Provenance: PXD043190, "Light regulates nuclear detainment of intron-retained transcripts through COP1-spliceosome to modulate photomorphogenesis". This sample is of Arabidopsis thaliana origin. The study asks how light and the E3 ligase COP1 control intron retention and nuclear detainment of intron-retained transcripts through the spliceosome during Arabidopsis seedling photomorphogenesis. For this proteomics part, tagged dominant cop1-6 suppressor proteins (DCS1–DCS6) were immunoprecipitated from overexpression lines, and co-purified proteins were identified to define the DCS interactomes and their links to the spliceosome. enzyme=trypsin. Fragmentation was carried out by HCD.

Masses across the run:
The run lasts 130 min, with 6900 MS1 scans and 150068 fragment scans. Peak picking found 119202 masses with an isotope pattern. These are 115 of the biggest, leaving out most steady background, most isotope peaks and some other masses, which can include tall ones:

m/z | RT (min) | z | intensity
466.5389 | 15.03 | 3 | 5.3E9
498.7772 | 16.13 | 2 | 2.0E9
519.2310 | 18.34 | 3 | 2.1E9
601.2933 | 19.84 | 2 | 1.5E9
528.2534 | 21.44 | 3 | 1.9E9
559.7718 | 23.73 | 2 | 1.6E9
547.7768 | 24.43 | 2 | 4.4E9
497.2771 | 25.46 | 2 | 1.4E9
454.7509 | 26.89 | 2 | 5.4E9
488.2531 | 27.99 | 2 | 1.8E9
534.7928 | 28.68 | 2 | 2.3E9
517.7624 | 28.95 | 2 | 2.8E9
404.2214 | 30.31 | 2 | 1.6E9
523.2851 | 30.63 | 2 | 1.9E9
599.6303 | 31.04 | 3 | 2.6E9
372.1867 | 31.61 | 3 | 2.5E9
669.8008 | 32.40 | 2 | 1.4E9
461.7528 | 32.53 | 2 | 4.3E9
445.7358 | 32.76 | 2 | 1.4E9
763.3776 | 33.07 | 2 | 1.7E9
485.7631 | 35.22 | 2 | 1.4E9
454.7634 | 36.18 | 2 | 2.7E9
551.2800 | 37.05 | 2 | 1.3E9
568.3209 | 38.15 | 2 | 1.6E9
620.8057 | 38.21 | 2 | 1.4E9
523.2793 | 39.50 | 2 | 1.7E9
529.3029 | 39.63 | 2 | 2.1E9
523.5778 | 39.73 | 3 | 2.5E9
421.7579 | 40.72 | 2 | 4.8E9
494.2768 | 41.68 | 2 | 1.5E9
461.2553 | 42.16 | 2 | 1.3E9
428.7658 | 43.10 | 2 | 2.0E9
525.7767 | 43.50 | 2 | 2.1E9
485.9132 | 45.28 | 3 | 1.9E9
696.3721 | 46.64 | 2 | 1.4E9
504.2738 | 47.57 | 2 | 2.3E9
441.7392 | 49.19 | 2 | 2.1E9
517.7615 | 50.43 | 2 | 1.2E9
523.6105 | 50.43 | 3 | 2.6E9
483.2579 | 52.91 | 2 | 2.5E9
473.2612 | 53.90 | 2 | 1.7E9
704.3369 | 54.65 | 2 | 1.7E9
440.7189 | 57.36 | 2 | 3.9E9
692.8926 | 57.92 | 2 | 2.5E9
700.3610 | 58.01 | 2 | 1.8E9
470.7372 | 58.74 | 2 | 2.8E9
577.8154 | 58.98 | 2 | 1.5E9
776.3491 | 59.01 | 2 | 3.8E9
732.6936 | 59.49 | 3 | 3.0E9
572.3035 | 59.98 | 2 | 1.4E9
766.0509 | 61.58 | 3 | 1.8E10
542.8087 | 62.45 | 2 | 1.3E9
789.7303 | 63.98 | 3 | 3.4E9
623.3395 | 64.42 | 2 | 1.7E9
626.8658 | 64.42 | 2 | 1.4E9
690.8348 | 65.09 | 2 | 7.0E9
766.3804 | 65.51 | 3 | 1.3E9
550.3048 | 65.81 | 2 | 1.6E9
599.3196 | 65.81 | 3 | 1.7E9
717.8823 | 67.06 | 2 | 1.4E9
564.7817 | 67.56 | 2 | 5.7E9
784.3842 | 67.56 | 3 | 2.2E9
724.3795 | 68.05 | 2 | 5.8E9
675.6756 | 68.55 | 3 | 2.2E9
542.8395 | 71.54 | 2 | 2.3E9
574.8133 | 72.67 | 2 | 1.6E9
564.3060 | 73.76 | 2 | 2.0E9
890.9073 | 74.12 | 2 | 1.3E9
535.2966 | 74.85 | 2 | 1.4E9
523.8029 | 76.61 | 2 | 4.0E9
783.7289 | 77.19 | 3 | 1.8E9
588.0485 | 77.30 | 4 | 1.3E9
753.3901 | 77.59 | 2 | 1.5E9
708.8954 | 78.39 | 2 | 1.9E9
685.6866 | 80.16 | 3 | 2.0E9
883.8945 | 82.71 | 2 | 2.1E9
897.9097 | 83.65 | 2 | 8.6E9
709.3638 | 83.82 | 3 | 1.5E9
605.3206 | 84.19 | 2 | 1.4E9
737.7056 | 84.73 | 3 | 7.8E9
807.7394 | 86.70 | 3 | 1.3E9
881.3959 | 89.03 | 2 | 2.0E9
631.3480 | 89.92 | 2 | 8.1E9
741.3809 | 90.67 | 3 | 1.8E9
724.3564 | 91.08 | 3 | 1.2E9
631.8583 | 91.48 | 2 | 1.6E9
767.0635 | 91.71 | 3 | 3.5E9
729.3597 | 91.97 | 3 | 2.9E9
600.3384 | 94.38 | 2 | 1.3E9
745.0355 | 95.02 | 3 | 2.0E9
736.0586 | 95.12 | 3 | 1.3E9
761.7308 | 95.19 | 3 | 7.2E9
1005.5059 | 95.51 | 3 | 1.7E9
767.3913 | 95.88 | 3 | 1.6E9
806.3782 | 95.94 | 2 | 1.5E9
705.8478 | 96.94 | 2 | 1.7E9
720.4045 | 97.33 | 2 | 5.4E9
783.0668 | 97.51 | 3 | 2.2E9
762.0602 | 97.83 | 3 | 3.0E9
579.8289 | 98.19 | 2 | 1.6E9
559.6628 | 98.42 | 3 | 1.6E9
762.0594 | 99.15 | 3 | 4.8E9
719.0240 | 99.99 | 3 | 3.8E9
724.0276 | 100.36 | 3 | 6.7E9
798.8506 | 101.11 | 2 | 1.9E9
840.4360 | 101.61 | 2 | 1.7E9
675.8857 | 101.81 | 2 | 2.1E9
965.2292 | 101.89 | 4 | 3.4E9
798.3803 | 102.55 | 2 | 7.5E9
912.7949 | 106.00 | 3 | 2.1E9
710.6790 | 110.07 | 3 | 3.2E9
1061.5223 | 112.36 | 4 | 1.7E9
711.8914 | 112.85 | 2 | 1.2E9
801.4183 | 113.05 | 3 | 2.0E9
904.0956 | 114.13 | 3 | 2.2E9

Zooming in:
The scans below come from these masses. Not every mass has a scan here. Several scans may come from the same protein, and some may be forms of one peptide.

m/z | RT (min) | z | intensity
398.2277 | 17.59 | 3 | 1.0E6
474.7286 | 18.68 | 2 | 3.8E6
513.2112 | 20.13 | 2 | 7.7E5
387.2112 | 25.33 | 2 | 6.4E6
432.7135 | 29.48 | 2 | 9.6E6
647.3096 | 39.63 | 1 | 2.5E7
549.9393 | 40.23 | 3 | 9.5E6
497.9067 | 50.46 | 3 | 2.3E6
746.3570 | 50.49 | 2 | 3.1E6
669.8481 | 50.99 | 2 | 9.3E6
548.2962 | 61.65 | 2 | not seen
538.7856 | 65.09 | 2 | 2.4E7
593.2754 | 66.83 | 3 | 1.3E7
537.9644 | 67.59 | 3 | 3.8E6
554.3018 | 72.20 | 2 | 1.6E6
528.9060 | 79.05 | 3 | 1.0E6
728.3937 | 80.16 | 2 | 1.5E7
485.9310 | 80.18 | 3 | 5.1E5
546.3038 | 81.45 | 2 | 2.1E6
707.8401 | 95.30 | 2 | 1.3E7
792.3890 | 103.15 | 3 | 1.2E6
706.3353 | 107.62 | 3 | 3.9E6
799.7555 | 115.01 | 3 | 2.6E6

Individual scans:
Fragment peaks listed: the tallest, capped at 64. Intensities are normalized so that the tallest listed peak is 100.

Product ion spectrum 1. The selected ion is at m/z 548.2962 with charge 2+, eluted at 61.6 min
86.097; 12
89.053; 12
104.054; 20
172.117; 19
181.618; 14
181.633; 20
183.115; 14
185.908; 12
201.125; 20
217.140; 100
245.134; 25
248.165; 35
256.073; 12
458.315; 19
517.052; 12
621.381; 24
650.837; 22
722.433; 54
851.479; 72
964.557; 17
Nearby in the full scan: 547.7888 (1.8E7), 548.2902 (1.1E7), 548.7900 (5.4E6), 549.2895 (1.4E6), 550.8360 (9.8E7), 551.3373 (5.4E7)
Ranked matches:
1. MLETYVIAR 0.99
Peak labels: {"Imm-L/I": 86.097, "Imm-M": 104.054, "a2": 217.140, "b2": 245.134, "y4": 458.315, "y5": 621.381, "y6": 722.433, "y7": 851.479, "y8": 964.557}

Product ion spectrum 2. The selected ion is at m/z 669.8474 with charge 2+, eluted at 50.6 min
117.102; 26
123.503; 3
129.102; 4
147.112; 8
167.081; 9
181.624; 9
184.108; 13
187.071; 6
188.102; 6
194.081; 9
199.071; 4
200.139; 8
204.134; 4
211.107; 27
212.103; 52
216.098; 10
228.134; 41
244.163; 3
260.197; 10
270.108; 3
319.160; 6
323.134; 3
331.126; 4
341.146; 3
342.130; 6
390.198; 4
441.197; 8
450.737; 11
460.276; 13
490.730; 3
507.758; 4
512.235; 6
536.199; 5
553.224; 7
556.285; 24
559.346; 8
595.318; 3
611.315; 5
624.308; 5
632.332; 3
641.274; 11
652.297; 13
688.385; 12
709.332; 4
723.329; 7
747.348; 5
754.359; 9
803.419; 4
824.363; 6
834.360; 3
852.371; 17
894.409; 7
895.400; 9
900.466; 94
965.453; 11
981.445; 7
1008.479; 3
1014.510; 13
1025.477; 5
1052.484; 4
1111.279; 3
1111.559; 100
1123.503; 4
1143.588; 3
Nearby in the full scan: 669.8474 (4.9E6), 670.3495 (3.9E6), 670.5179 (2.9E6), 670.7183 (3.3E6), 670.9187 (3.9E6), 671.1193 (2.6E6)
Ranked matches:
1. VQPNPDEVAEIK 0.99
Peak labels: {"y1-H2O": 129.102, "y1": 147.112, "internal PN-CO": 184.108, "a2": 200.139, "b2-NH3": 211.107, "internal PN": 212.103, "b2": 228.134, "y2": 260.197, "internal PDE": 342.130, "internal PDEV": 441.197, "y8(2+)": 450.737, "y4": 460.276, "y9(2+)": 507.758, "internal PDEVA": 512.235, "internal PNPDE": 553.224, "y10(2+)": 556.285, "y5": 559.346, "y11-H2O(2+)": 611.315, "internal PDEVAE": 641.274, "internal PNPDEV": 652.297, "y6": 688.385, "y7": 803.419, "y8": 900.466, "y9": 1014.510, "y10": 1111.559}

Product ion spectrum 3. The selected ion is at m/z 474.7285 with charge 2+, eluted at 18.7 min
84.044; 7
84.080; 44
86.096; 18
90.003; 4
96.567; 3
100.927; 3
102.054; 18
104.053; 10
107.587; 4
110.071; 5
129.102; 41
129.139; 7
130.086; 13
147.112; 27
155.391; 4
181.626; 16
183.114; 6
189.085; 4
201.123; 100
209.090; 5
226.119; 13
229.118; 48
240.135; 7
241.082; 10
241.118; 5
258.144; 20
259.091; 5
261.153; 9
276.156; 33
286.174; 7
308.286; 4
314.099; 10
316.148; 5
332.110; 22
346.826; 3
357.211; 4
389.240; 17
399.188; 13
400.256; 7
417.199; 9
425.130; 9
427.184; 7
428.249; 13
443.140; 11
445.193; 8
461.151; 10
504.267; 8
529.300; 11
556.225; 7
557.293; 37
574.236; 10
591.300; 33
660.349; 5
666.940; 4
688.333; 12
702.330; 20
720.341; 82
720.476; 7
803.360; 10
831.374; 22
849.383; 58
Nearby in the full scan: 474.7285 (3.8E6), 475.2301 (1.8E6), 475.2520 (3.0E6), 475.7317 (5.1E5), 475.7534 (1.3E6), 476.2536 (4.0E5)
Ranked matches:
1. VEESDIEK 0.99
Peak labels: {"Imm-E-H2O": 84.044, "Imm-K-NH3": 84.080, "Imm-L/I": 86.096, "Imm-E": 102.054, "y1-H2O": 129.102, "y1-NH3": 130.086, "y1": 147.112, "a2": 201.123, "b2": 229.118, "internal EE-H2O": 241.082, "y2-H2O": 258.144, "internal EE": 259.091, "y2": 276.156, "internal ESD-H2O": 314.099, "internal SDI": 316.148, "internal ESD": 332.110, "y3": 389.240, "a4": 417.199, "b4-H2O": 427.184, "b4": 445.193, "internal EESD": 461.151, "y4": 504.267, "y5": 591.300, "y6-H2O": 702.330, "y6": 720.341, "y7-H2O": 831.374, "y7": 849.383}

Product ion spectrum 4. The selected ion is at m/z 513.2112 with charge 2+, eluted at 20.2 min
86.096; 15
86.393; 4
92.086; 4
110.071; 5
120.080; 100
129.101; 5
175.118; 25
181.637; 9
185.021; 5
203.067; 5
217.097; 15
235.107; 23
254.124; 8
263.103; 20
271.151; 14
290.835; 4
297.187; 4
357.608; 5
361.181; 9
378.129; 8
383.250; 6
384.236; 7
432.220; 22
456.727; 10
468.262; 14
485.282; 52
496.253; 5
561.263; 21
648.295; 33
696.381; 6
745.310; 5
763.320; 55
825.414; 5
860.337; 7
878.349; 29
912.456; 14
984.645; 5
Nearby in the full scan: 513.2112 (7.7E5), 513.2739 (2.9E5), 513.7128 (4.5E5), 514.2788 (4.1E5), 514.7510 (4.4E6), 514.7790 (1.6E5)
Ranked matches:
1. FDDSEAADR 0.99
Peak labels: {"Imm-F": 120.080, "y1": 175.118, "internal DS": 203.067, "a2": 235.107, "b2": 263.103, "y3": 361.181, "b3": 378.129, "y4": 432.220, "y5": 561.263, "y6": 648.295, "y7-H2O": 745.310, "y7": 763.320, "y8-H2O": 860.337, "y8": 878.349}

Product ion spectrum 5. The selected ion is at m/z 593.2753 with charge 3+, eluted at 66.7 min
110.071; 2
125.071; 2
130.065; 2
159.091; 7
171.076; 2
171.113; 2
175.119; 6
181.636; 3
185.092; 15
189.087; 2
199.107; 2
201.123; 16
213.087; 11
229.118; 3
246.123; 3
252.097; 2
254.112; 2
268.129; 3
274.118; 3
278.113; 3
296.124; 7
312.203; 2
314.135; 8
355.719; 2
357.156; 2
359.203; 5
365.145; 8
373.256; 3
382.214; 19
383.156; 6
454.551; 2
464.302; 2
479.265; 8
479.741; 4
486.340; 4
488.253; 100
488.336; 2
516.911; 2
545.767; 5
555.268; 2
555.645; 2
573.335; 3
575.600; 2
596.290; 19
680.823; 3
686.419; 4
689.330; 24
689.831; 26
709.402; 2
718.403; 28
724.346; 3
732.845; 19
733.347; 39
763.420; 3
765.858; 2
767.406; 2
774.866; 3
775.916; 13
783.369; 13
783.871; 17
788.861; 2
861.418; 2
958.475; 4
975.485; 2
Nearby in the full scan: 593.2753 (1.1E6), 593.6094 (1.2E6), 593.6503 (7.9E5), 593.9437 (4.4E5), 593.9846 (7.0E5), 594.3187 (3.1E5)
Ranked matches:
1. DPTSWTDPDTFRPSR 0.99
Peak labels: {"Imm-W": 159.091, "internal TS-H2O": 171.076, "internal PT-CO": 171.113, "y1": 175.119, "a2": 185.092, "internal TS": 189.087, "internal PT": 199.107, "b2": 213.087, "internal SW-CO": 246.123, "internal SW": 274.118, "b3-H2O": 296.124, "b3": 314.135, "y3": 359.203, "y6(2+)": 382.214, "b4-H2O": 383.156, "y8-NH3(2+)": 479.741, "y8(2+)": 488.253, "y9(2+)": 545.767, "y10(2+)": 596.290, "y11-NH3(2+)": 680.823, "y11(2+)": 689.330, "y11(2+) isotope": 689.831, "y12(2+)": 732.845, "y6": 763.420, "y13(2+)": 783.369, "y13(2+) isotope": 783.871, "y7-NH3": 861.418, "y8-NH3": 958.475}

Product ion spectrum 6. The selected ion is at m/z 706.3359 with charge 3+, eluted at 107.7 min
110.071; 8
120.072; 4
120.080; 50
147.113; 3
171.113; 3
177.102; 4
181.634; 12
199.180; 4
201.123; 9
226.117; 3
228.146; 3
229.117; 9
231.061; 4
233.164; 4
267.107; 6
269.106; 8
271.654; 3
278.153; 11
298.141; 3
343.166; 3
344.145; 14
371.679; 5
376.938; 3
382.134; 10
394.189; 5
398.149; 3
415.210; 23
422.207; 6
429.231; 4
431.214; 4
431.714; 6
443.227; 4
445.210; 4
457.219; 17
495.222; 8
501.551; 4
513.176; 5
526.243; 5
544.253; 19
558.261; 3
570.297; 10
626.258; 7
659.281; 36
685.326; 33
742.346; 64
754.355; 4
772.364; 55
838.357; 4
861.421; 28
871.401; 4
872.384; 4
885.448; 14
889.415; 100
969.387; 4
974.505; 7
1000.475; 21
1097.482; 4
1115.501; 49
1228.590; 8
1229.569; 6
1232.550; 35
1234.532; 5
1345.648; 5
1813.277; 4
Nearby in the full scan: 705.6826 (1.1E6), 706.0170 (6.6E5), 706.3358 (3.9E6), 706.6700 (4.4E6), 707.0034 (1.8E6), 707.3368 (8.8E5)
Ranked matches:
1. ARNDLDGFIDDIIDEHMK 0.99
Peak labels: {"Imm-H": 110.071, "Imm-F": 120.080, "y1": 147.113, "internal DL-CO": 201.123, "b2": 228.146, "internal DL": 229.117, "internal DD": 231.061, "internal EH": 267.107, "internal HM": 269.106, "y2": 278.153, "b6(2+)": 343.166, "internal DLD": 344.145, "b7(2+)": 371.679, "internal DEH": 382.134, "internal EHM": 398.149, "y3": 415.210, "y7(2+)": 443.227, "b8(2+)": 445.210, "b4": 457.219, "internal IDEH": 495.222, "internal DEHM": 513.176, "y4-H2O": 526.243, "y4": 544.253, "y9(2+)": 558.261, "b5": 570.297, "y5": 659.281, "b6": 685.326, "b7": 742.346, "y6-H2O": 754.355, "y6": 772.364, "a8": 861.421, "b8-H2O": 871.401, "b8-NH3": 872.384, "y7": 885.448, "b8": 889.415, "y8": 1000.475, "y9-H2O": 1097.482, "y9": 1115.501, "y10": 1228.590, "b11": 1232.550, "b12": 1345.648}

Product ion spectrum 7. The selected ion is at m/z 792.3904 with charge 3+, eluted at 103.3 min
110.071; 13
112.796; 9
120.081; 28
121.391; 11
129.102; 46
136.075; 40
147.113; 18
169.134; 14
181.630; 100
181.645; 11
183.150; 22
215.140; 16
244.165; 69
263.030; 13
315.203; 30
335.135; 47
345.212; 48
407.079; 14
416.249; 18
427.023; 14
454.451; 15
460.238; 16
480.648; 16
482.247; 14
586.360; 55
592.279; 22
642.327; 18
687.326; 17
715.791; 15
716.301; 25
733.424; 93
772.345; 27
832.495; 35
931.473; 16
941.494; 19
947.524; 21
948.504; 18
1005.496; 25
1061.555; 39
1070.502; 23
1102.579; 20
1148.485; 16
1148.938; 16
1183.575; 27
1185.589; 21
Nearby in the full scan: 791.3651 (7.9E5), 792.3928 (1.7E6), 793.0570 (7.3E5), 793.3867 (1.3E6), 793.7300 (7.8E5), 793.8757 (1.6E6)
Ranked matches:
1. LPDGMKPSELDMNDVFGLTAPK 0.99
Peak labels: {"Imm-F": 120.081, "y1-H2O": 129.102, "y1": 147.113, "a2": 183.150, "internal LT": 215.140, "y2": 244.165, "y3": 315.203, "y4": 416.249, "y6": 586.360, "b11(2+)": 592.279, "b6": 642.327, "y7": 733.424, "b14(2+)": 772.345, "y8": 832.495, "y17(2+)": 931.473, "y9": 947.524, "y10": 1061.555, "b11": 1183.575}

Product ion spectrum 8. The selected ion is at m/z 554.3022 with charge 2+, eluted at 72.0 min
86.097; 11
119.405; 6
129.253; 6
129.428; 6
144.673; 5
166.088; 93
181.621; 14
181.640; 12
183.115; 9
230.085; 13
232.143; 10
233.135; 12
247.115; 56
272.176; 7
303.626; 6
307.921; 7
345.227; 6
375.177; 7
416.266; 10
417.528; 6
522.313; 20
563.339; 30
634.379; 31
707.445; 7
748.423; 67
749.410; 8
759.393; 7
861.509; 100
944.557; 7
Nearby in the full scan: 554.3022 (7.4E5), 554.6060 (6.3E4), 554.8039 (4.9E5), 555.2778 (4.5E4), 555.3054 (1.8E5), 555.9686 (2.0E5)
Ranked matches:
1. VM[Oxidation]INAFAIGR 0.99
Peak labels: {"Imm-L/I": 86.097, "b2-CH4SO": 183.115, "y2": 232.143, "b2": 247.115, "y3": 345.227, "internal M[Oxidation]IN": 375.177, "y4": 416.266, "precursor-CH4SO(2+)": 522.313, "y5": 563.339, "y6": 634.379, "y7": 748.423, "y8": 861.509}

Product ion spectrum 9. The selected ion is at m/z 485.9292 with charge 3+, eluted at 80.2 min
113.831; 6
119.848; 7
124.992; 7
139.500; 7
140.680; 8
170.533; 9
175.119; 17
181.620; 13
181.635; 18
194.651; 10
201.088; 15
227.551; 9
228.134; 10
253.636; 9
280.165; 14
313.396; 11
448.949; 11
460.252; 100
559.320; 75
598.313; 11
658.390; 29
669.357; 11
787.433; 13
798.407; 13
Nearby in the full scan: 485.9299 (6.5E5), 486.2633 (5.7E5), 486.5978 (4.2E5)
Ranked matches:
1. VQQELAEVVGLDR 0.99
Peak labels: {"y1": 175.119, "internal AE": 201.088, "b2": 228.134, "y5(2+)": 280.165, "y4": 460.252, "y5": 559.320, "b5": 598.313, "y6": 658.390, "b6": 669.357, "y7": 787.433, "b7": 798.407}

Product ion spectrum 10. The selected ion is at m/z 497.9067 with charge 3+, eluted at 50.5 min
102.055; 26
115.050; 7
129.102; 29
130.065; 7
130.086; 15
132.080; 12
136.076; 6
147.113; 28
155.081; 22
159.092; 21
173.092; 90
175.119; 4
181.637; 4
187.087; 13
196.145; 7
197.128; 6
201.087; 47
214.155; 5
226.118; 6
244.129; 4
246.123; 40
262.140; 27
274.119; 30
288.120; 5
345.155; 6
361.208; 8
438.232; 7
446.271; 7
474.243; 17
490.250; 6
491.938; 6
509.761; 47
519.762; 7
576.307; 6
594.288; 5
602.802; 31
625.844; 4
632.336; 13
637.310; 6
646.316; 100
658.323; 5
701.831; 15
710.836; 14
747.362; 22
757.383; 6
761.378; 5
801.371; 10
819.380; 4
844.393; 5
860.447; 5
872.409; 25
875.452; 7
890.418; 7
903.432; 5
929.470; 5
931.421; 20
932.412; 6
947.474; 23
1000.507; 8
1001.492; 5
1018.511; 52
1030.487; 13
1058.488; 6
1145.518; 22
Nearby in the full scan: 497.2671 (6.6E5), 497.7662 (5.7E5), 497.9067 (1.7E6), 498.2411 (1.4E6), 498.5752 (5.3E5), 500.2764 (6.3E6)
Ranked matches:
1. AESWASVRDEVDK 0.99
Peak labels: {"Imm-E": 102.055, "y1-H2O": 129.102, "y1-NH3": 130.086, "y1": 147.113, "Imm-W": 159.092, "a2": 173.092, "b2": 201.087, "y2-H2O": 244.129, "internal SW-CO": 246.123, "y2": 262.140, "internal SW": 274.119, "b3": 288.120, "internal SWA": 345.155, "y3": 361.208, "y8(2+)": 474.243, "y4": 490.250, "y9(2+)": 509.761, "y10-NH3(2+)": 594.288, "y10(2+)": 602.802, "y11-H2O(2+)": 637.310, "y11(2+)": 646.316, "y12-H2O(2+)": 701.831, "y12(2+)": 710.836, "y6": 761.378, "y7": 860.447, "y8-H2O": 929.470, "y8": 947.474, "y9-H2O": 1000.507, "y9-NH3": 1001.492, "y9": 1018.511}

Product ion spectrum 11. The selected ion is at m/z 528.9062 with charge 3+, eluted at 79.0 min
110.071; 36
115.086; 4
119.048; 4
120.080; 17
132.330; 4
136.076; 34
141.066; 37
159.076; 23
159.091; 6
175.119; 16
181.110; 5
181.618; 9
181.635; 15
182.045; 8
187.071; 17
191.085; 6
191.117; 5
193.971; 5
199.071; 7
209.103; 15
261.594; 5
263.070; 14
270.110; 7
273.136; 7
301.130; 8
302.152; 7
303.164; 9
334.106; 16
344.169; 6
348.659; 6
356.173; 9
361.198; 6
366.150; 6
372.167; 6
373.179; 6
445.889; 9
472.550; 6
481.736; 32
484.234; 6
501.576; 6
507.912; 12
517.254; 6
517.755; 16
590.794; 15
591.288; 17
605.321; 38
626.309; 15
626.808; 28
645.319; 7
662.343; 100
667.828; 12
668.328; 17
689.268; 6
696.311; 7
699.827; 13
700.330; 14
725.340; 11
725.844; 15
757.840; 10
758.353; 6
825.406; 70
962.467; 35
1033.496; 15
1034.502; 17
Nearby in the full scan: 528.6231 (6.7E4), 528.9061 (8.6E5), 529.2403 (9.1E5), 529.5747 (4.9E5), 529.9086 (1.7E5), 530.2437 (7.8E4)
Ranked matches:
1. ADM[Oxidation]AFAHYGPFWR 0.99
Peak labels: {"Imm-H": 110.071, "Imm-F": 120.080, "Imm-Y": 136.076, "a2": 159.076, "Imm-W": 159.091, "y1": 175.119, "internal AH-CO": 181.110, "b2": 187.071, "internal AH": 209.103, "internal DM[Oxidation]": 263.070, "b3-CH4SO": 270.110, "internal HY-CO": 273.136, "internal HY": 301.130, "internal GPF": 302.152, "y4(2+)": 303.164, "b3": 334.106, "y2-NH3": 344.169, "internal FAH": 356.173, "y2": 361.198, "internal M[Oxidation]AF": 366.150, "internal AHY": 372.167, "y7(2+)": 481.736, "y8(2+)": 517.254, "y9(2+)": 590.794, "y4": 605.321, "y10(2+)": 626.309, "y5-NH3": 645.319, "y5": 662.343, "y11-CH4SO(2+)": 667.828, "y11-CH4SO(2+) isotope": 668.328, "b7-CH4SO": 696.311, "y11(2+)": 699.827, "y11(2+) isotope": 700.330, "y6": 825.406, "y7": 962.467, "y8": 1033.496, "y8 isotope": 1034.502}

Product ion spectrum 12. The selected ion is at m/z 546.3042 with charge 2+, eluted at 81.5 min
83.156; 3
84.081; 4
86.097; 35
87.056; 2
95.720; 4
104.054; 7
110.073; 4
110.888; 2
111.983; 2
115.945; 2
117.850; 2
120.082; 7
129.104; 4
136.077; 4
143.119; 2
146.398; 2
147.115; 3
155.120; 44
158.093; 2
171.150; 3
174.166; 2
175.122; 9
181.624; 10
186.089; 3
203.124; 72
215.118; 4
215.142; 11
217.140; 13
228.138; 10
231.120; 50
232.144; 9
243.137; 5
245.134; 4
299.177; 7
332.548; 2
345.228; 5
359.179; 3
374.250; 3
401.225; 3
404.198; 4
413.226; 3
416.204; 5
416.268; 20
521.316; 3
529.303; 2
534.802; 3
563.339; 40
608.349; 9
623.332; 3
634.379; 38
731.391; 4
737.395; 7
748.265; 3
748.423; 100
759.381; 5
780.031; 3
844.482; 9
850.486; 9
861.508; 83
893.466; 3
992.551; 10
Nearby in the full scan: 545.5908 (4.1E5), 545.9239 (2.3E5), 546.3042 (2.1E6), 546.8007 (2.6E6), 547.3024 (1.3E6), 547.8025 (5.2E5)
Relative to scan 8, this peptide measures about 16.00 Da lighter. Shared peaks include scan 8's y2, y3, y4, y5, y6, y7 and y8. Shifted by that mass: scan 8's b2 to 231.120.
Ranked matches:
1. VMINAFAIGR 0.99
Peak labels: {"Imm-L/I": 86.097, "Imm-N": 87.056, "Imm-M": 104.054, "Imm-F": 120.082, "y1-NH3": 158.093, "y1": 175.122, "internal NA": 186.089, "a2": 203.124, "y2-NH3": 215.118, "internal MI-CO": 217.140, "internal IN": 228.138, "b2": 231.120, "y2": 232.144, "internal MI": 245.134, "internal INA": 299.177, "y3": 345.228, "internal MIN": 359.179, "internal NAFA": 404.198, "y4": 416.268, "y5": 563.339, "y6": 634.379, "y7-NH3": 731.391, "y7": 748.423, "y8-NH3": 844.482, "y8": 861.508, "y9": 992.551}
Likely co-fragmented peptide: ELLESFGGLK [z=2] - y1 147.115, b2 243.137, y5 521.316, y6 608.349, y7 737.395, y8 850.486

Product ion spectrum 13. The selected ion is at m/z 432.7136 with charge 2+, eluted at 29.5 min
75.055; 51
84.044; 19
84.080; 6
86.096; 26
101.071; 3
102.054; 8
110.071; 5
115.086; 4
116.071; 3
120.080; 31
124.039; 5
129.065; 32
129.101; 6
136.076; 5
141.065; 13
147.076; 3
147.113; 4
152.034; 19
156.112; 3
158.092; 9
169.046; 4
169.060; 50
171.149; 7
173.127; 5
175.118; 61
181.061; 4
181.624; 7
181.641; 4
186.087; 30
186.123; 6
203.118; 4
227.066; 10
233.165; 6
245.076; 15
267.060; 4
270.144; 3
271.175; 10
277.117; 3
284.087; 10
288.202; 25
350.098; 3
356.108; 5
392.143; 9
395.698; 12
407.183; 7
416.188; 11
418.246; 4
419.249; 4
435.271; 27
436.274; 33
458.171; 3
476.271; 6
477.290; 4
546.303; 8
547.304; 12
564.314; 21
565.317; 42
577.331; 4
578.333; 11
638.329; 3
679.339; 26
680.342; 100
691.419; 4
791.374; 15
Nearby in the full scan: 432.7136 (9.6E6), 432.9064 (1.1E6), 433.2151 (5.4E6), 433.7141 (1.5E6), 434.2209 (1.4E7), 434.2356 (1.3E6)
Ranked matches:
1. GQDEFIR 0.98
Peak labels: {"Imm-E-H2O": 84.044, "Imm-L/I": 86.096, "Imm-Q": 101.071, "Imm-E": 102.054, "Imm-F": 120.080, "a2": 158.092, "b2-NH3": 169.060, "y1": 175.118, "b2": 186.087, "y2-NH3": 271.175, "b3-NH3": 284.087, "y2": 288.202, "internal DEF": 392.143, "y3-NH3": 418.246, "y3": 435.271, "y4-H2O": 546.303, "y4": 564.314, "y5": 679.339}

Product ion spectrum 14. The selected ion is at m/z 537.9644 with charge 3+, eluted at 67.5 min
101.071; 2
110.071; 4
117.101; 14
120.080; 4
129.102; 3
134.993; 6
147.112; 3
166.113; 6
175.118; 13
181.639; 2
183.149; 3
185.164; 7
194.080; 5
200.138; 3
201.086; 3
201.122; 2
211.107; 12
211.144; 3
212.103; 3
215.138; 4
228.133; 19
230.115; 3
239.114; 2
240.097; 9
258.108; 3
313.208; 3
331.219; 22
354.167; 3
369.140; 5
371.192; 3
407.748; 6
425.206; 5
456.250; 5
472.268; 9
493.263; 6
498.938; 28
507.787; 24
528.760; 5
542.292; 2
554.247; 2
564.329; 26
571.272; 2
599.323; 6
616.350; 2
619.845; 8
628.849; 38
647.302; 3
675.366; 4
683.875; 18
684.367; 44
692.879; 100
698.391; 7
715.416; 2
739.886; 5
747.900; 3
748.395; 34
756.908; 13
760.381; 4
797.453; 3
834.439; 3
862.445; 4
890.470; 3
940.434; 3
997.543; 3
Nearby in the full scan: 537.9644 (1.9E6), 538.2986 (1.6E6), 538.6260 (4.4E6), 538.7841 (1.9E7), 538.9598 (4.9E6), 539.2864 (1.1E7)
Compared with scan 9, this peptide measures about 156.11 Da heavier. The peaks in common include scan 9's b2 and y1. Shifted by that mass: scan 9's y4 to 616.350 (y5 here), y5 to 715.416 (y6 here).
Ranked matches:
1. VQQELAEVVGLDRR 0.99
Peak labels: {"Imm-Q": 101.071, "y2(2+)": 166.113, "y1": 175.118, "a2": 200.138, "internal AE": 201.086, "b2-NH3": 211.107, "b2": 228.133, "internal QE-H2O": 240.097, "internal QE": 258.108, "y2-H2O": 313.208, "y2": 331.219, "internal QEL": 371.192, "y7(2+)": 407.748, "y8(2+)": 472.268, "y9(2+)": 507.787, "y10(2+)": 564.329, "y5-NH3": 599.323, "y5": 616.350, "y11-H2O(2+)": 619.845, "y11(2+)": 628.849, "y12-H2O(2+)": 683.875, "y12-NH3(2+)": 684.367, "y12(2+)": 692.879, "y6-NH3": 698.391, "y6": 715.416, "y13-H2O(2+)": 747.900, "y13-NH3(2+)": 748.395, "y13(2+)": 756.908, "y7-NH3": 797.453, "y9-NH3": 997.543}

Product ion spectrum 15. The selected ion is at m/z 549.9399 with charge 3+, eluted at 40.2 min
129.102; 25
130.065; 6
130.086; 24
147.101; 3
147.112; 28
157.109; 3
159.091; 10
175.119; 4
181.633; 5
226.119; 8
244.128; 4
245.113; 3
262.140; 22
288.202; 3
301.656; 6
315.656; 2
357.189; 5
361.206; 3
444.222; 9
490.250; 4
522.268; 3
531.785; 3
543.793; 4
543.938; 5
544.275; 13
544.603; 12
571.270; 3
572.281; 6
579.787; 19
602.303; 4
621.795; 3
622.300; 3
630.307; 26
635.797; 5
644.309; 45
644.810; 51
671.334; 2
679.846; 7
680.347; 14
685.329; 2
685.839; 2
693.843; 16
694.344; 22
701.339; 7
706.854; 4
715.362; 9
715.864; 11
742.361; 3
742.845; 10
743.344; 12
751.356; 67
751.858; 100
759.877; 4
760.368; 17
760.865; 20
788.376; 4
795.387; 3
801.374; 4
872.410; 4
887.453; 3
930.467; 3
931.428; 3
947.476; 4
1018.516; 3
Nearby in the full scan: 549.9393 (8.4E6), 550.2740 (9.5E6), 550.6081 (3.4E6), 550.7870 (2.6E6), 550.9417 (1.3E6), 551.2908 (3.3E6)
Against scan 10, this peptide measures about 156.10 Da heavier. The peaks in common include that scan's y1, y2, y3, y4, y8 and y9. Shifted by that mass: that scan's b2 to 357.189 (b3 here), b3 to 444.222 (b4 here).
Ranked matches:
1. RAESWASVRDEVDK 0.99
Peak labels: {"y1-H2O": 129.102, "y1-NH3": 130.086, "y1": 147.112, "Imm-W": 159.091, "y2-H2O": 244.128, "y2-NH3": 245.113, "y2": 262.140, "b5(2+)": 315.656, "b3": 357.189, "y3": 361.206, "b4": 444.222, "y4": 490.250, "b9(2+)": 522.268, "precursor-H2O(3+)": 543.938, "precursor-NH3(3+)": 544.275, "b10-NH3(2+)": 571.270, "b10(2+)": 579.787, "a5": 602.303, "b5": 630.307, "b11-NH3(2+)": 635.797, "b11(2+)": 644.309, "b11(2+) isotope": 644.810, "b12-NH3(2+)": 685.329, "b12(2+)": 693.843, "b12(2+) isotope": 694.344, "b6": 701.339, "b13-H2O(2+)": 742.361, "b13-NH3(2+)": 742.845, "b13-NH3(2+) isotope": 743.344, "b13(2+)": 751.356, "b13(2+) isotope": 751.858, "b7": 788.376, "b8": 887.453, "y8-NH3": 930.467, "y8": 947.476, "y9": 1018.516}

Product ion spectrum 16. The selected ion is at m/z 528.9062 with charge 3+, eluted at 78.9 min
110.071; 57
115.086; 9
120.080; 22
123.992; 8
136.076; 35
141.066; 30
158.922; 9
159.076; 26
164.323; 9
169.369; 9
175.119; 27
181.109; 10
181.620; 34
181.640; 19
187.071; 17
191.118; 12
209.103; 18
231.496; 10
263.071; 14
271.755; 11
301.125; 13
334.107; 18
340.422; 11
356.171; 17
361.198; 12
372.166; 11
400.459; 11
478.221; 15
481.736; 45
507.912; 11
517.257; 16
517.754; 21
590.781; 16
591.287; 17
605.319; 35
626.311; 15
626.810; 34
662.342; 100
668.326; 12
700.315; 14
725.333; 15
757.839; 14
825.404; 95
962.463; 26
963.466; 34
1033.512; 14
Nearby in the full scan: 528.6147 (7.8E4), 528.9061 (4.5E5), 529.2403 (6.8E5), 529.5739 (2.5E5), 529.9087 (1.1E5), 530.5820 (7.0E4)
The same precursor as scan 11 and at about the same time. Recurring here: scan 11's y5, y6, y7, y7(2+), y8, y8(2+), y9(2+) and y10(2+).
Ranked matches:
1. ADM[Oxidation]AFAHYGPFWR 0.99
Peak labels: {"Imm-H": 110.071, "Imm-F": 120.080, "Imm-Y": 136.076, "a2": 159.076, "y1": 175.119, "internal AH-CO": 181.109, "b2": 187.071, "internal AH": 209.103, "internal DM[Oxidation]": 263.071, "b3": 334.107, "internal FAH": 356.171, "y2": 361.198, "internal AHY": 372.166, "y7(2+)": 481.736, "y8(2+)": 517.257, "y8(2+) isotope": 517.754, "y9(2+)": 590.781, "y9(2+) isotope": 591.287, "y4": 605.319, "y10(2+)": 626.311, "y5": 662.342, "y6": 825.404, "y7": 962.463, "y8": 1033.512}

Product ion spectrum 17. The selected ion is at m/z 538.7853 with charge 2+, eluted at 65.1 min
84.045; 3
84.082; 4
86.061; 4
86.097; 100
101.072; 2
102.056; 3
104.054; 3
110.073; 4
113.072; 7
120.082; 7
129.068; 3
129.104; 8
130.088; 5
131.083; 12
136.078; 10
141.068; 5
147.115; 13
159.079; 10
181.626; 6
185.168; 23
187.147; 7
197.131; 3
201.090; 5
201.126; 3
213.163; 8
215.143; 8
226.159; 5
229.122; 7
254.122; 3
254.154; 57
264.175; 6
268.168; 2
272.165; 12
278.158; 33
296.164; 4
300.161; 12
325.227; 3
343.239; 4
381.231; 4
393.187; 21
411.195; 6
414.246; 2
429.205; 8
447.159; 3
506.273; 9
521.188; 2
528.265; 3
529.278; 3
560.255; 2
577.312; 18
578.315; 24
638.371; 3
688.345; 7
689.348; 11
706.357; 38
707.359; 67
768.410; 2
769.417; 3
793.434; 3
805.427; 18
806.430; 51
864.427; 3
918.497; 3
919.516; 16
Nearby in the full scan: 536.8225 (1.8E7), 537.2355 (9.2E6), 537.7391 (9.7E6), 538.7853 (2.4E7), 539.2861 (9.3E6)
Ranked matches:
1. GTLVEAIDMK 0.99
Peak labels: {"Imm-E-H2O": 84.045, "Imm-K-NH3": 84.082, "Imm-L/I": 86.097, "Imm-E": 102.056, "Imm-M": 104.054, "y1-H2O": 129.104, "y1-NH3": 130.088, "a2": 131.083, "b2-H2O": 141.068, "y1": 147.115, "b2": 159.079, "internal LV-CO": 185.168, "internal TL-CO": 187.147, "internal TL-H2O": 197.131, "internal EA": 201.090, "internal VE-CO": 201.126, "internal LV": 213.163, "internal TL": 215.143, "internal VE": 229.122, "b3-H2O": 254.154, "b3": 272.165, "y2": 278.158, "internal VEA": 300.161, "y3": 393.187, "internal EAID": 429.205, "y4": 506.273, "y5": 577.312, "y6-H2O": 688.345, "y6": 706.357, "y7": 805.427}

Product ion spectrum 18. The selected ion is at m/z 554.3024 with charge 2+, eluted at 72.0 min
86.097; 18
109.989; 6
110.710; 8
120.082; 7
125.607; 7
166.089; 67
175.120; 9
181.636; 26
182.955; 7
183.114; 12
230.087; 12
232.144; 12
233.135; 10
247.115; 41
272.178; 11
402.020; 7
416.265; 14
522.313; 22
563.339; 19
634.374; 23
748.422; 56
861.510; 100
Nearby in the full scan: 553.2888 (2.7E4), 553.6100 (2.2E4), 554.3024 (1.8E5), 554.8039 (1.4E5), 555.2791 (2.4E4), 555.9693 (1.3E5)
The same precursor as scan 8 and at about the same time. The peaks in common include that scan's b2, y2, y4, y5, y6, y7 and y8.
Ranked matches:
1. VM[Oxidation]INAFAIGR 0.99
Peak labels: {"Imm-L/I": 86.097, "Imm-F": 120.082, "y1": 175.120, "b2-CH4SO": 183.114, "y2": 232.144, "b2": 247.115, "y4": 416.265, "precursor-CH4SO(2+)": 522.313, "y5": 563.339, "y6": 634.374, "y7": 748.422, "y8": 861.510}

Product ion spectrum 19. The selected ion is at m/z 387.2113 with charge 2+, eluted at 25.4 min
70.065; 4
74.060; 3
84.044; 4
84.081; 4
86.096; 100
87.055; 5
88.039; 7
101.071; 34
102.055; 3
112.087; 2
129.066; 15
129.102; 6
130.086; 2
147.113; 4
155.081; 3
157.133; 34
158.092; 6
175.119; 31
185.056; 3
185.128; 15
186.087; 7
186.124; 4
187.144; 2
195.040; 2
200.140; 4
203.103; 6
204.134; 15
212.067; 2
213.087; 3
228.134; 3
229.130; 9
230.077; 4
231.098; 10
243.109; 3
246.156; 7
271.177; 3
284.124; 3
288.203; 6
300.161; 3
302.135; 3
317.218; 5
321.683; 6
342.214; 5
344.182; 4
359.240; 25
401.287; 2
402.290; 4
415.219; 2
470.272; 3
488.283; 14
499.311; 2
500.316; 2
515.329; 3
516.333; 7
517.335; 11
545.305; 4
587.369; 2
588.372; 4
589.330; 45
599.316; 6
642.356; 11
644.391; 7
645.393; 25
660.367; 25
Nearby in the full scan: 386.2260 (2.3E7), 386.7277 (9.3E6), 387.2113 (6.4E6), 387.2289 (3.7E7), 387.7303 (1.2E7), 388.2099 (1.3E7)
Ranked matches: no peptide assigned

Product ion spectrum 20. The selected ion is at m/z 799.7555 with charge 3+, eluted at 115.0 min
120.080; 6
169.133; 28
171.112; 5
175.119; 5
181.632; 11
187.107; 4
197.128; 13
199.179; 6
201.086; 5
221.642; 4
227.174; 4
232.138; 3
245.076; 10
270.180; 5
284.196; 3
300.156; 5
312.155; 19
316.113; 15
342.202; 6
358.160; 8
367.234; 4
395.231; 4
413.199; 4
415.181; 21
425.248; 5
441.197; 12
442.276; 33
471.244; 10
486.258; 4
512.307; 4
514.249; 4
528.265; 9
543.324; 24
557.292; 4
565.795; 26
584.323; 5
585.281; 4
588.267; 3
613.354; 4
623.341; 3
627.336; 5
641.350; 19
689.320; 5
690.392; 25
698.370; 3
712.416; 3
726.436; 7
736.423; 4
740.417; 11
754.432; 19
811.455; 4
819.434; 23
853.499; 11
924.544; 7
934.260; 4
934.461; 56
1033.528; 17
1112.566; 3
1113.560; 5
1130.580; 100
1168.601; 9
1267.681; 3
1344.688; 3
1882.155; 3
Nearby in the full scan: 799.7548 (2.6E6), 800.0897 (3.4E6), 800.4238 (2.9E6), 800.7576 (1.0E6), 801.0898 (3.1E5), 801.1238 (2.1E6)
Ranked matches:
1. LLDELGIVAEDVPVDEFTPLGR 0.99
Peak labels: {"Imm-F": 120.080, "internal VP-CO": 169.133, "internal LG": 171.112, "y1": 175.119, "internal VP": 197.128, "a2": 199.179, "internal AE": 201.086, "y4(2+)": 221.642, "b2": 227.174, "y2": 232.138, "internal DE": 245.076, "internal GIV": 270.180, "internal LGI": 284.196, "internal ELG": 300.156, "internal DVP": 312.155, "internal AED": 316.113, "b3": 342.202, "internal LDE": 358.160, "internal DELG": 415.181, "y4-NH3": 425.248, "internal EDVP": 441.197, "y4": 442.276, "b4": 471.244, "y5": 543.324, "y10(2+)": 565.795, "b5": 584.323, "internal PVDEF": 588.267, "a6": 613.354, "b6-H2O": 623.341, "b6": 641.350, "y6": 690.392, "a7": 726.436, "b7-H2O": 736.423, "b7": 754.432, "y7": 819.434, "b8": 853.499, "b9": 924.544, "y8": 934.461, "y9": 1033.528, "y10-H2O": 1112.566, "y10-NH3": 1113.560, "y10": 1130.580, "b11": 1168.601, "b12": 1267.681, "y12": 1344.688}

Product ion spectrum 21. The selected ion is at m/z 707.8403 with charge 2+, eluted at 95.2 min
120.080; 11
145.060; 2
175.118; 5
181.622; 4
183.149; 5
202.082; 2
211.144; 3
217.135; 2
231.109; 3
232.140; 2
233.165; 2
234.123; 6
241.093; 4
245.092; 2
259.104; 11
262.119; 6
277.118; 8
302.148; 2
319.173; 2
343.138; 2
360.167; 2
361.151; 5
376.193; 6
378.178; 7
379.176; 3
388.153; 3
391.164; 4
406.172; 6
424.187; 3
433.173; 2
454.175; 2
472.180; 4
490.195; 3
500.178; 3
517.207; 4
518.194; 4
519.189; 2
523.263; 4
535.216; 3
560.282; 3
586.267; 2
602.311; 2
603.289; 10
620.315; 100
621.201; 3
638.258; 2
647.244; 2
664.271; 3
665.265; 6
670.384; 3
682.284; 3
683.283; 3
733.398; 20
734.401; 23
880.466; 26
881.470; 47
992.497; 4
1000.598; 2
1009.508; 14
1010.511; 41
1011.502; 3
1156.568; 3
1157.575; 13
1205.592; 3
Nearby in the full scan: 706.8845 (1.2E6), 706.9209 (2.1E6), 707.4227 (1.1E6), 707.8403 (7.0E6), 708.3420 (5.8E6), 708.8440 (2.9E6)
Ranked matches:
1. GSNFEFIPFGSGR 0.99
Peak labels: {"Imm-F": 120.080, "b2": 145.060, "y1": 175.118, "internal IP-CO": 183.149, "internal SN": 202.082, "internal IP": 211.144, "a3": 231.109, "y2": 232.140, "internal NF-CO": 234.123, "b3-H2O": 241.093, "b3": 259.104, "internal NF": 262.119, "internal FE": 277.118, "y3-NH3": 302.148, "y3": 319.173, "y4": 376.193, "a4": 378.178, "internal NFE": 391.164, "b4": 406.172, "internal FEF": 424.187, "b5-H2O": 517.207, "y5": 523.263, "b5": 535.216, "y6-NH3": 603.289, "y6": 620.315, "b6-H2O": 664.271, "b6": 682.284, "y7": 733.398, "y8": 880.466, "y9": 1009.508, "y10": 1156.568}

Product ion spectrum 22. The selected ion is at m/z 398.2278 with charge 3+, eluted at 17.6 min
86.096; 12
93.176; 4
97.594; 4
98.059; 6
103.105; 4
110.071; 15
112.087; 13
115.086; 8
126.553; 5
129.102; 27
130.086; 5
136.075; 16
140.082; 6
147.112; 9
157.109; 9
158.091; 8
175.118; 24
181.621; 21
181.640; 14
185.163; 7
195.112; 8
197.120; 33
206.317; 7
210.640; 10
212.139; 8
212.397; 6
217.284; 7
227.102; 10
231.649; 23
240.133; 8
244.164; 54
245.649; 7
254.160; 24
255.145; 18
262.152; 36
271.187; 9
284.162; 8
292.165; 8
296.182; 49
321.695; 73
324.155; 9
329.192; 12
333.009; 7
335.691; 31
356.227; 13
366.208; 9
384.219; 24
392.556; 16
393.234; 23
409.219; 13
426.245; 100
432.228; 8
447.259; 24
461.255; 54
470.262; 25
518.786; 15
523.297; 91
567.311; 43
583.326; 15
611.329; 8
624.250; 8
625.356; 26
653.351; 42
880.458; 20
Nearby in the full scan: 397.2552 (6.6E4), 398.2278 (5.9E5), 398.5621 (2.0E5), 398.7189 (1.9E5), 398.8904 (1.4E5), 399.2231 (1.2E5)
Ranked matches:
1. RRPPYPPGPR 0.99
Peak labels: {"Imm-R-NH3": 112.087, "Imm-Y": 136.075, "b2(2+)": 157.109, "y1-NH3": 158.091, "y1": 175.118, "internal PP": 195.112, "b3-NH3(2+)": 197.120, "b4-NH3(2+)": 245.649, "b4(2+)": 254.160, "y2-NH3": 255.145, "y5(2+)": 262.152, "b2-NH3": 296.182, "y3": 329.192, "b5(2+)": 335.691, "b6(2+)": 384.219, "precursor-NH3(3+)": 392.556, "b3-NH3": 393.234, "y4-NH3": 409.219, "y4": 426.245, "y8-NH3(2+)": 432.228, "b8(2+)": 461.255, "y9(2+)": 518.786, "y5": 523.297, "b5-NH3": 653.351, "y8": 880.458}

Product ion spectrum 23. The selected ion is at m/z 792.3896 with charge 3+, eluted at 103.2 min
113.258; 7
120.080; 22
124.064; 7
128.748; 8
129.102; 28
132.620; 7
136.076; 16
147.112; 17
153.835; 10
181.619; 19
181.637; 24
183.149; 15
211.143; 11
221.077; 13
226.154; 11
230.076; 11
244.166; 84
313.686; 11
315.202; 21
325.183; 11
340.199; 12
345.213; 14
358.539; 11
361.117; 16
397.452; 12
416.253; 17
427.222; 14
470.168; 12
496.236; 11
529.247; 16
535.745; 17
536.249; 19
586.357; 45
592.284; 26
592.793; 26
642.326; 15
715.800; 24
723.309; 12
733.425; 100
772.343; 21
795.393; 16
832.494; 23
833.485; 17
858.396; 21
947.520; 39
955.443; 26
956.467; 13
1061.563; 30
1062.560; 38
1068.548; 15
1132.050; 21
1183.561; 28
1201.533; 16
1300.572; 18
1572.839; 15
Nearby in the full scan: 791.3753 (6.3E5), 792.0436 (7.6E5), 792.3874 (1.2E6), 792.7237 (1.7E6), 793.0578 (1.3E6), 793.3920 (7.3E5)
The same precursor as scan 7 and at about the same time. Shared peaks include scan 7's y2, y3, y4, y6, y7, y8, y9 and y10.
Ranked matches:
1. LPDGMKPSELDMNDVFGLTAPK 0.99
Peak labels: {"Imm-F": 120.080, "y1-H2O": 129.102, "y1": 147.112, "a2": 183.149, "b2": 211.143, "y2-H2O": 226.154, "internal ND": 230.076, "y2": 244.166, "y3": 315.202, "internal DMN": 361.117, "y4": 416.253, "internal PSEL": 427.222, "internal PDGMK": 529.247, "y6": 586.357, "b11(2+)": 592.284, "b6": 642.326, "y7": 733.425, "b14(2+)": 772.343, "y8": 832.494, "y9": 947.520, "b9": 955.443, "y10": 1061.563, "y10 isotope": 1062.560, "b10": 1068.548, "b11": 1183.561}

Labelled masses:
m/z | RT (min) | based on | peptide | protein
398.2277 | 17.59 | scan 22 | RRPPYPPGPR | CYP84A1
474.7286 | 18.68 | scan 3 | VEESDIEK | CYP84A1
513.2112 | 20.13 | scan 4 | FDDSEAADR | LON2
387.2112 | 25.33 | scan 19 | not assigned | -
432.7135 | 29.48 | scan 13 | GQDEFIR | CYP84A1
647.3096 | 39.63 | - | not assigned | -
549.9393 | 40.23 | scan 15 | RAESWASVRDEVDK | CYP84A1
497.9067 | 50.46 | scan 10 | AESWASVRDEVDK | CYP84A1
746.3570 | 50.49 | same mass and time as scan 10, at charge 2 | AESWASVRDEVDK | CYP84A1
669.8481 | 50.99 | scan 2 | VQPNPDEVAEIK | IPP2
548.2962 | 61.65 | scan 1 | MLETYVIAR | PRMT14
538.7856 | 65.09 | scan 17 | GTLVEAIDMK | IPP2
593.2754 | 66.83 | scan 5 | DPTSWTDPDTFRPSR | CYP84A1
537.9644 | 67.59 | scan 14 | VQQELAEVVGLDRR | CYP84A1
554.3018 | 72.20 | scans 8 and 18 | VM[Oxidation]INAFAIGR | CYP84A1
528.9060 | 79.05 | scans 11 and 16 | ADM[Oxidation]AFAHYGPFWR | CYP84A1
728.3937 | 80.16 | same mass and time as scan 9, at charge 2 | VQQELAEVVGLDR | CYP84A1
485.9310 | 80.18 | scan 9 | VQQELAEVVGLDR | CYP84A1
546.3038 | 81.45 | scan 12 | VMINAFAIGR | CYP84A1
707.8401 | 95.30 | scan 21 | GSNFEFIPFGSGR | CYP84A1
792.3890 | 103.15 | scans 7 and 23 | LPDGMKPSELDMNDVFGLTAPK | CYP84A1
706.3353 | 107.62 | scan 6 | ARNDLDGFIDDIIDEHMK | CYP84A1
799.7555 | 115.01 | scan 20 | LLDELGIVAEDVPVDEFTPLGR | IPP2

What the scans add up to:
- Scans 2, 17 and 20: 3 peptides of Isopentenyl-diphosphate Delta-isomerase II, chloroplastic (IPP2, Q42553). These scans cover residues 165-186, 214-225 and 270-279 of its 284 residues.
- Scans 3, 5, 6, 7, 8, 9, 10, 11, 12, 13, 14, 15, 16, 18, 21, 22 and 23: 13 peptides of Cytochrome P450 84A1 (CYP84A1, Q42600). These scans cover residues 36-45, 121-133, 148-161, 200-206, 242-259, 345-366, 408-432, 443-455 and 483-504 of its 520 residues.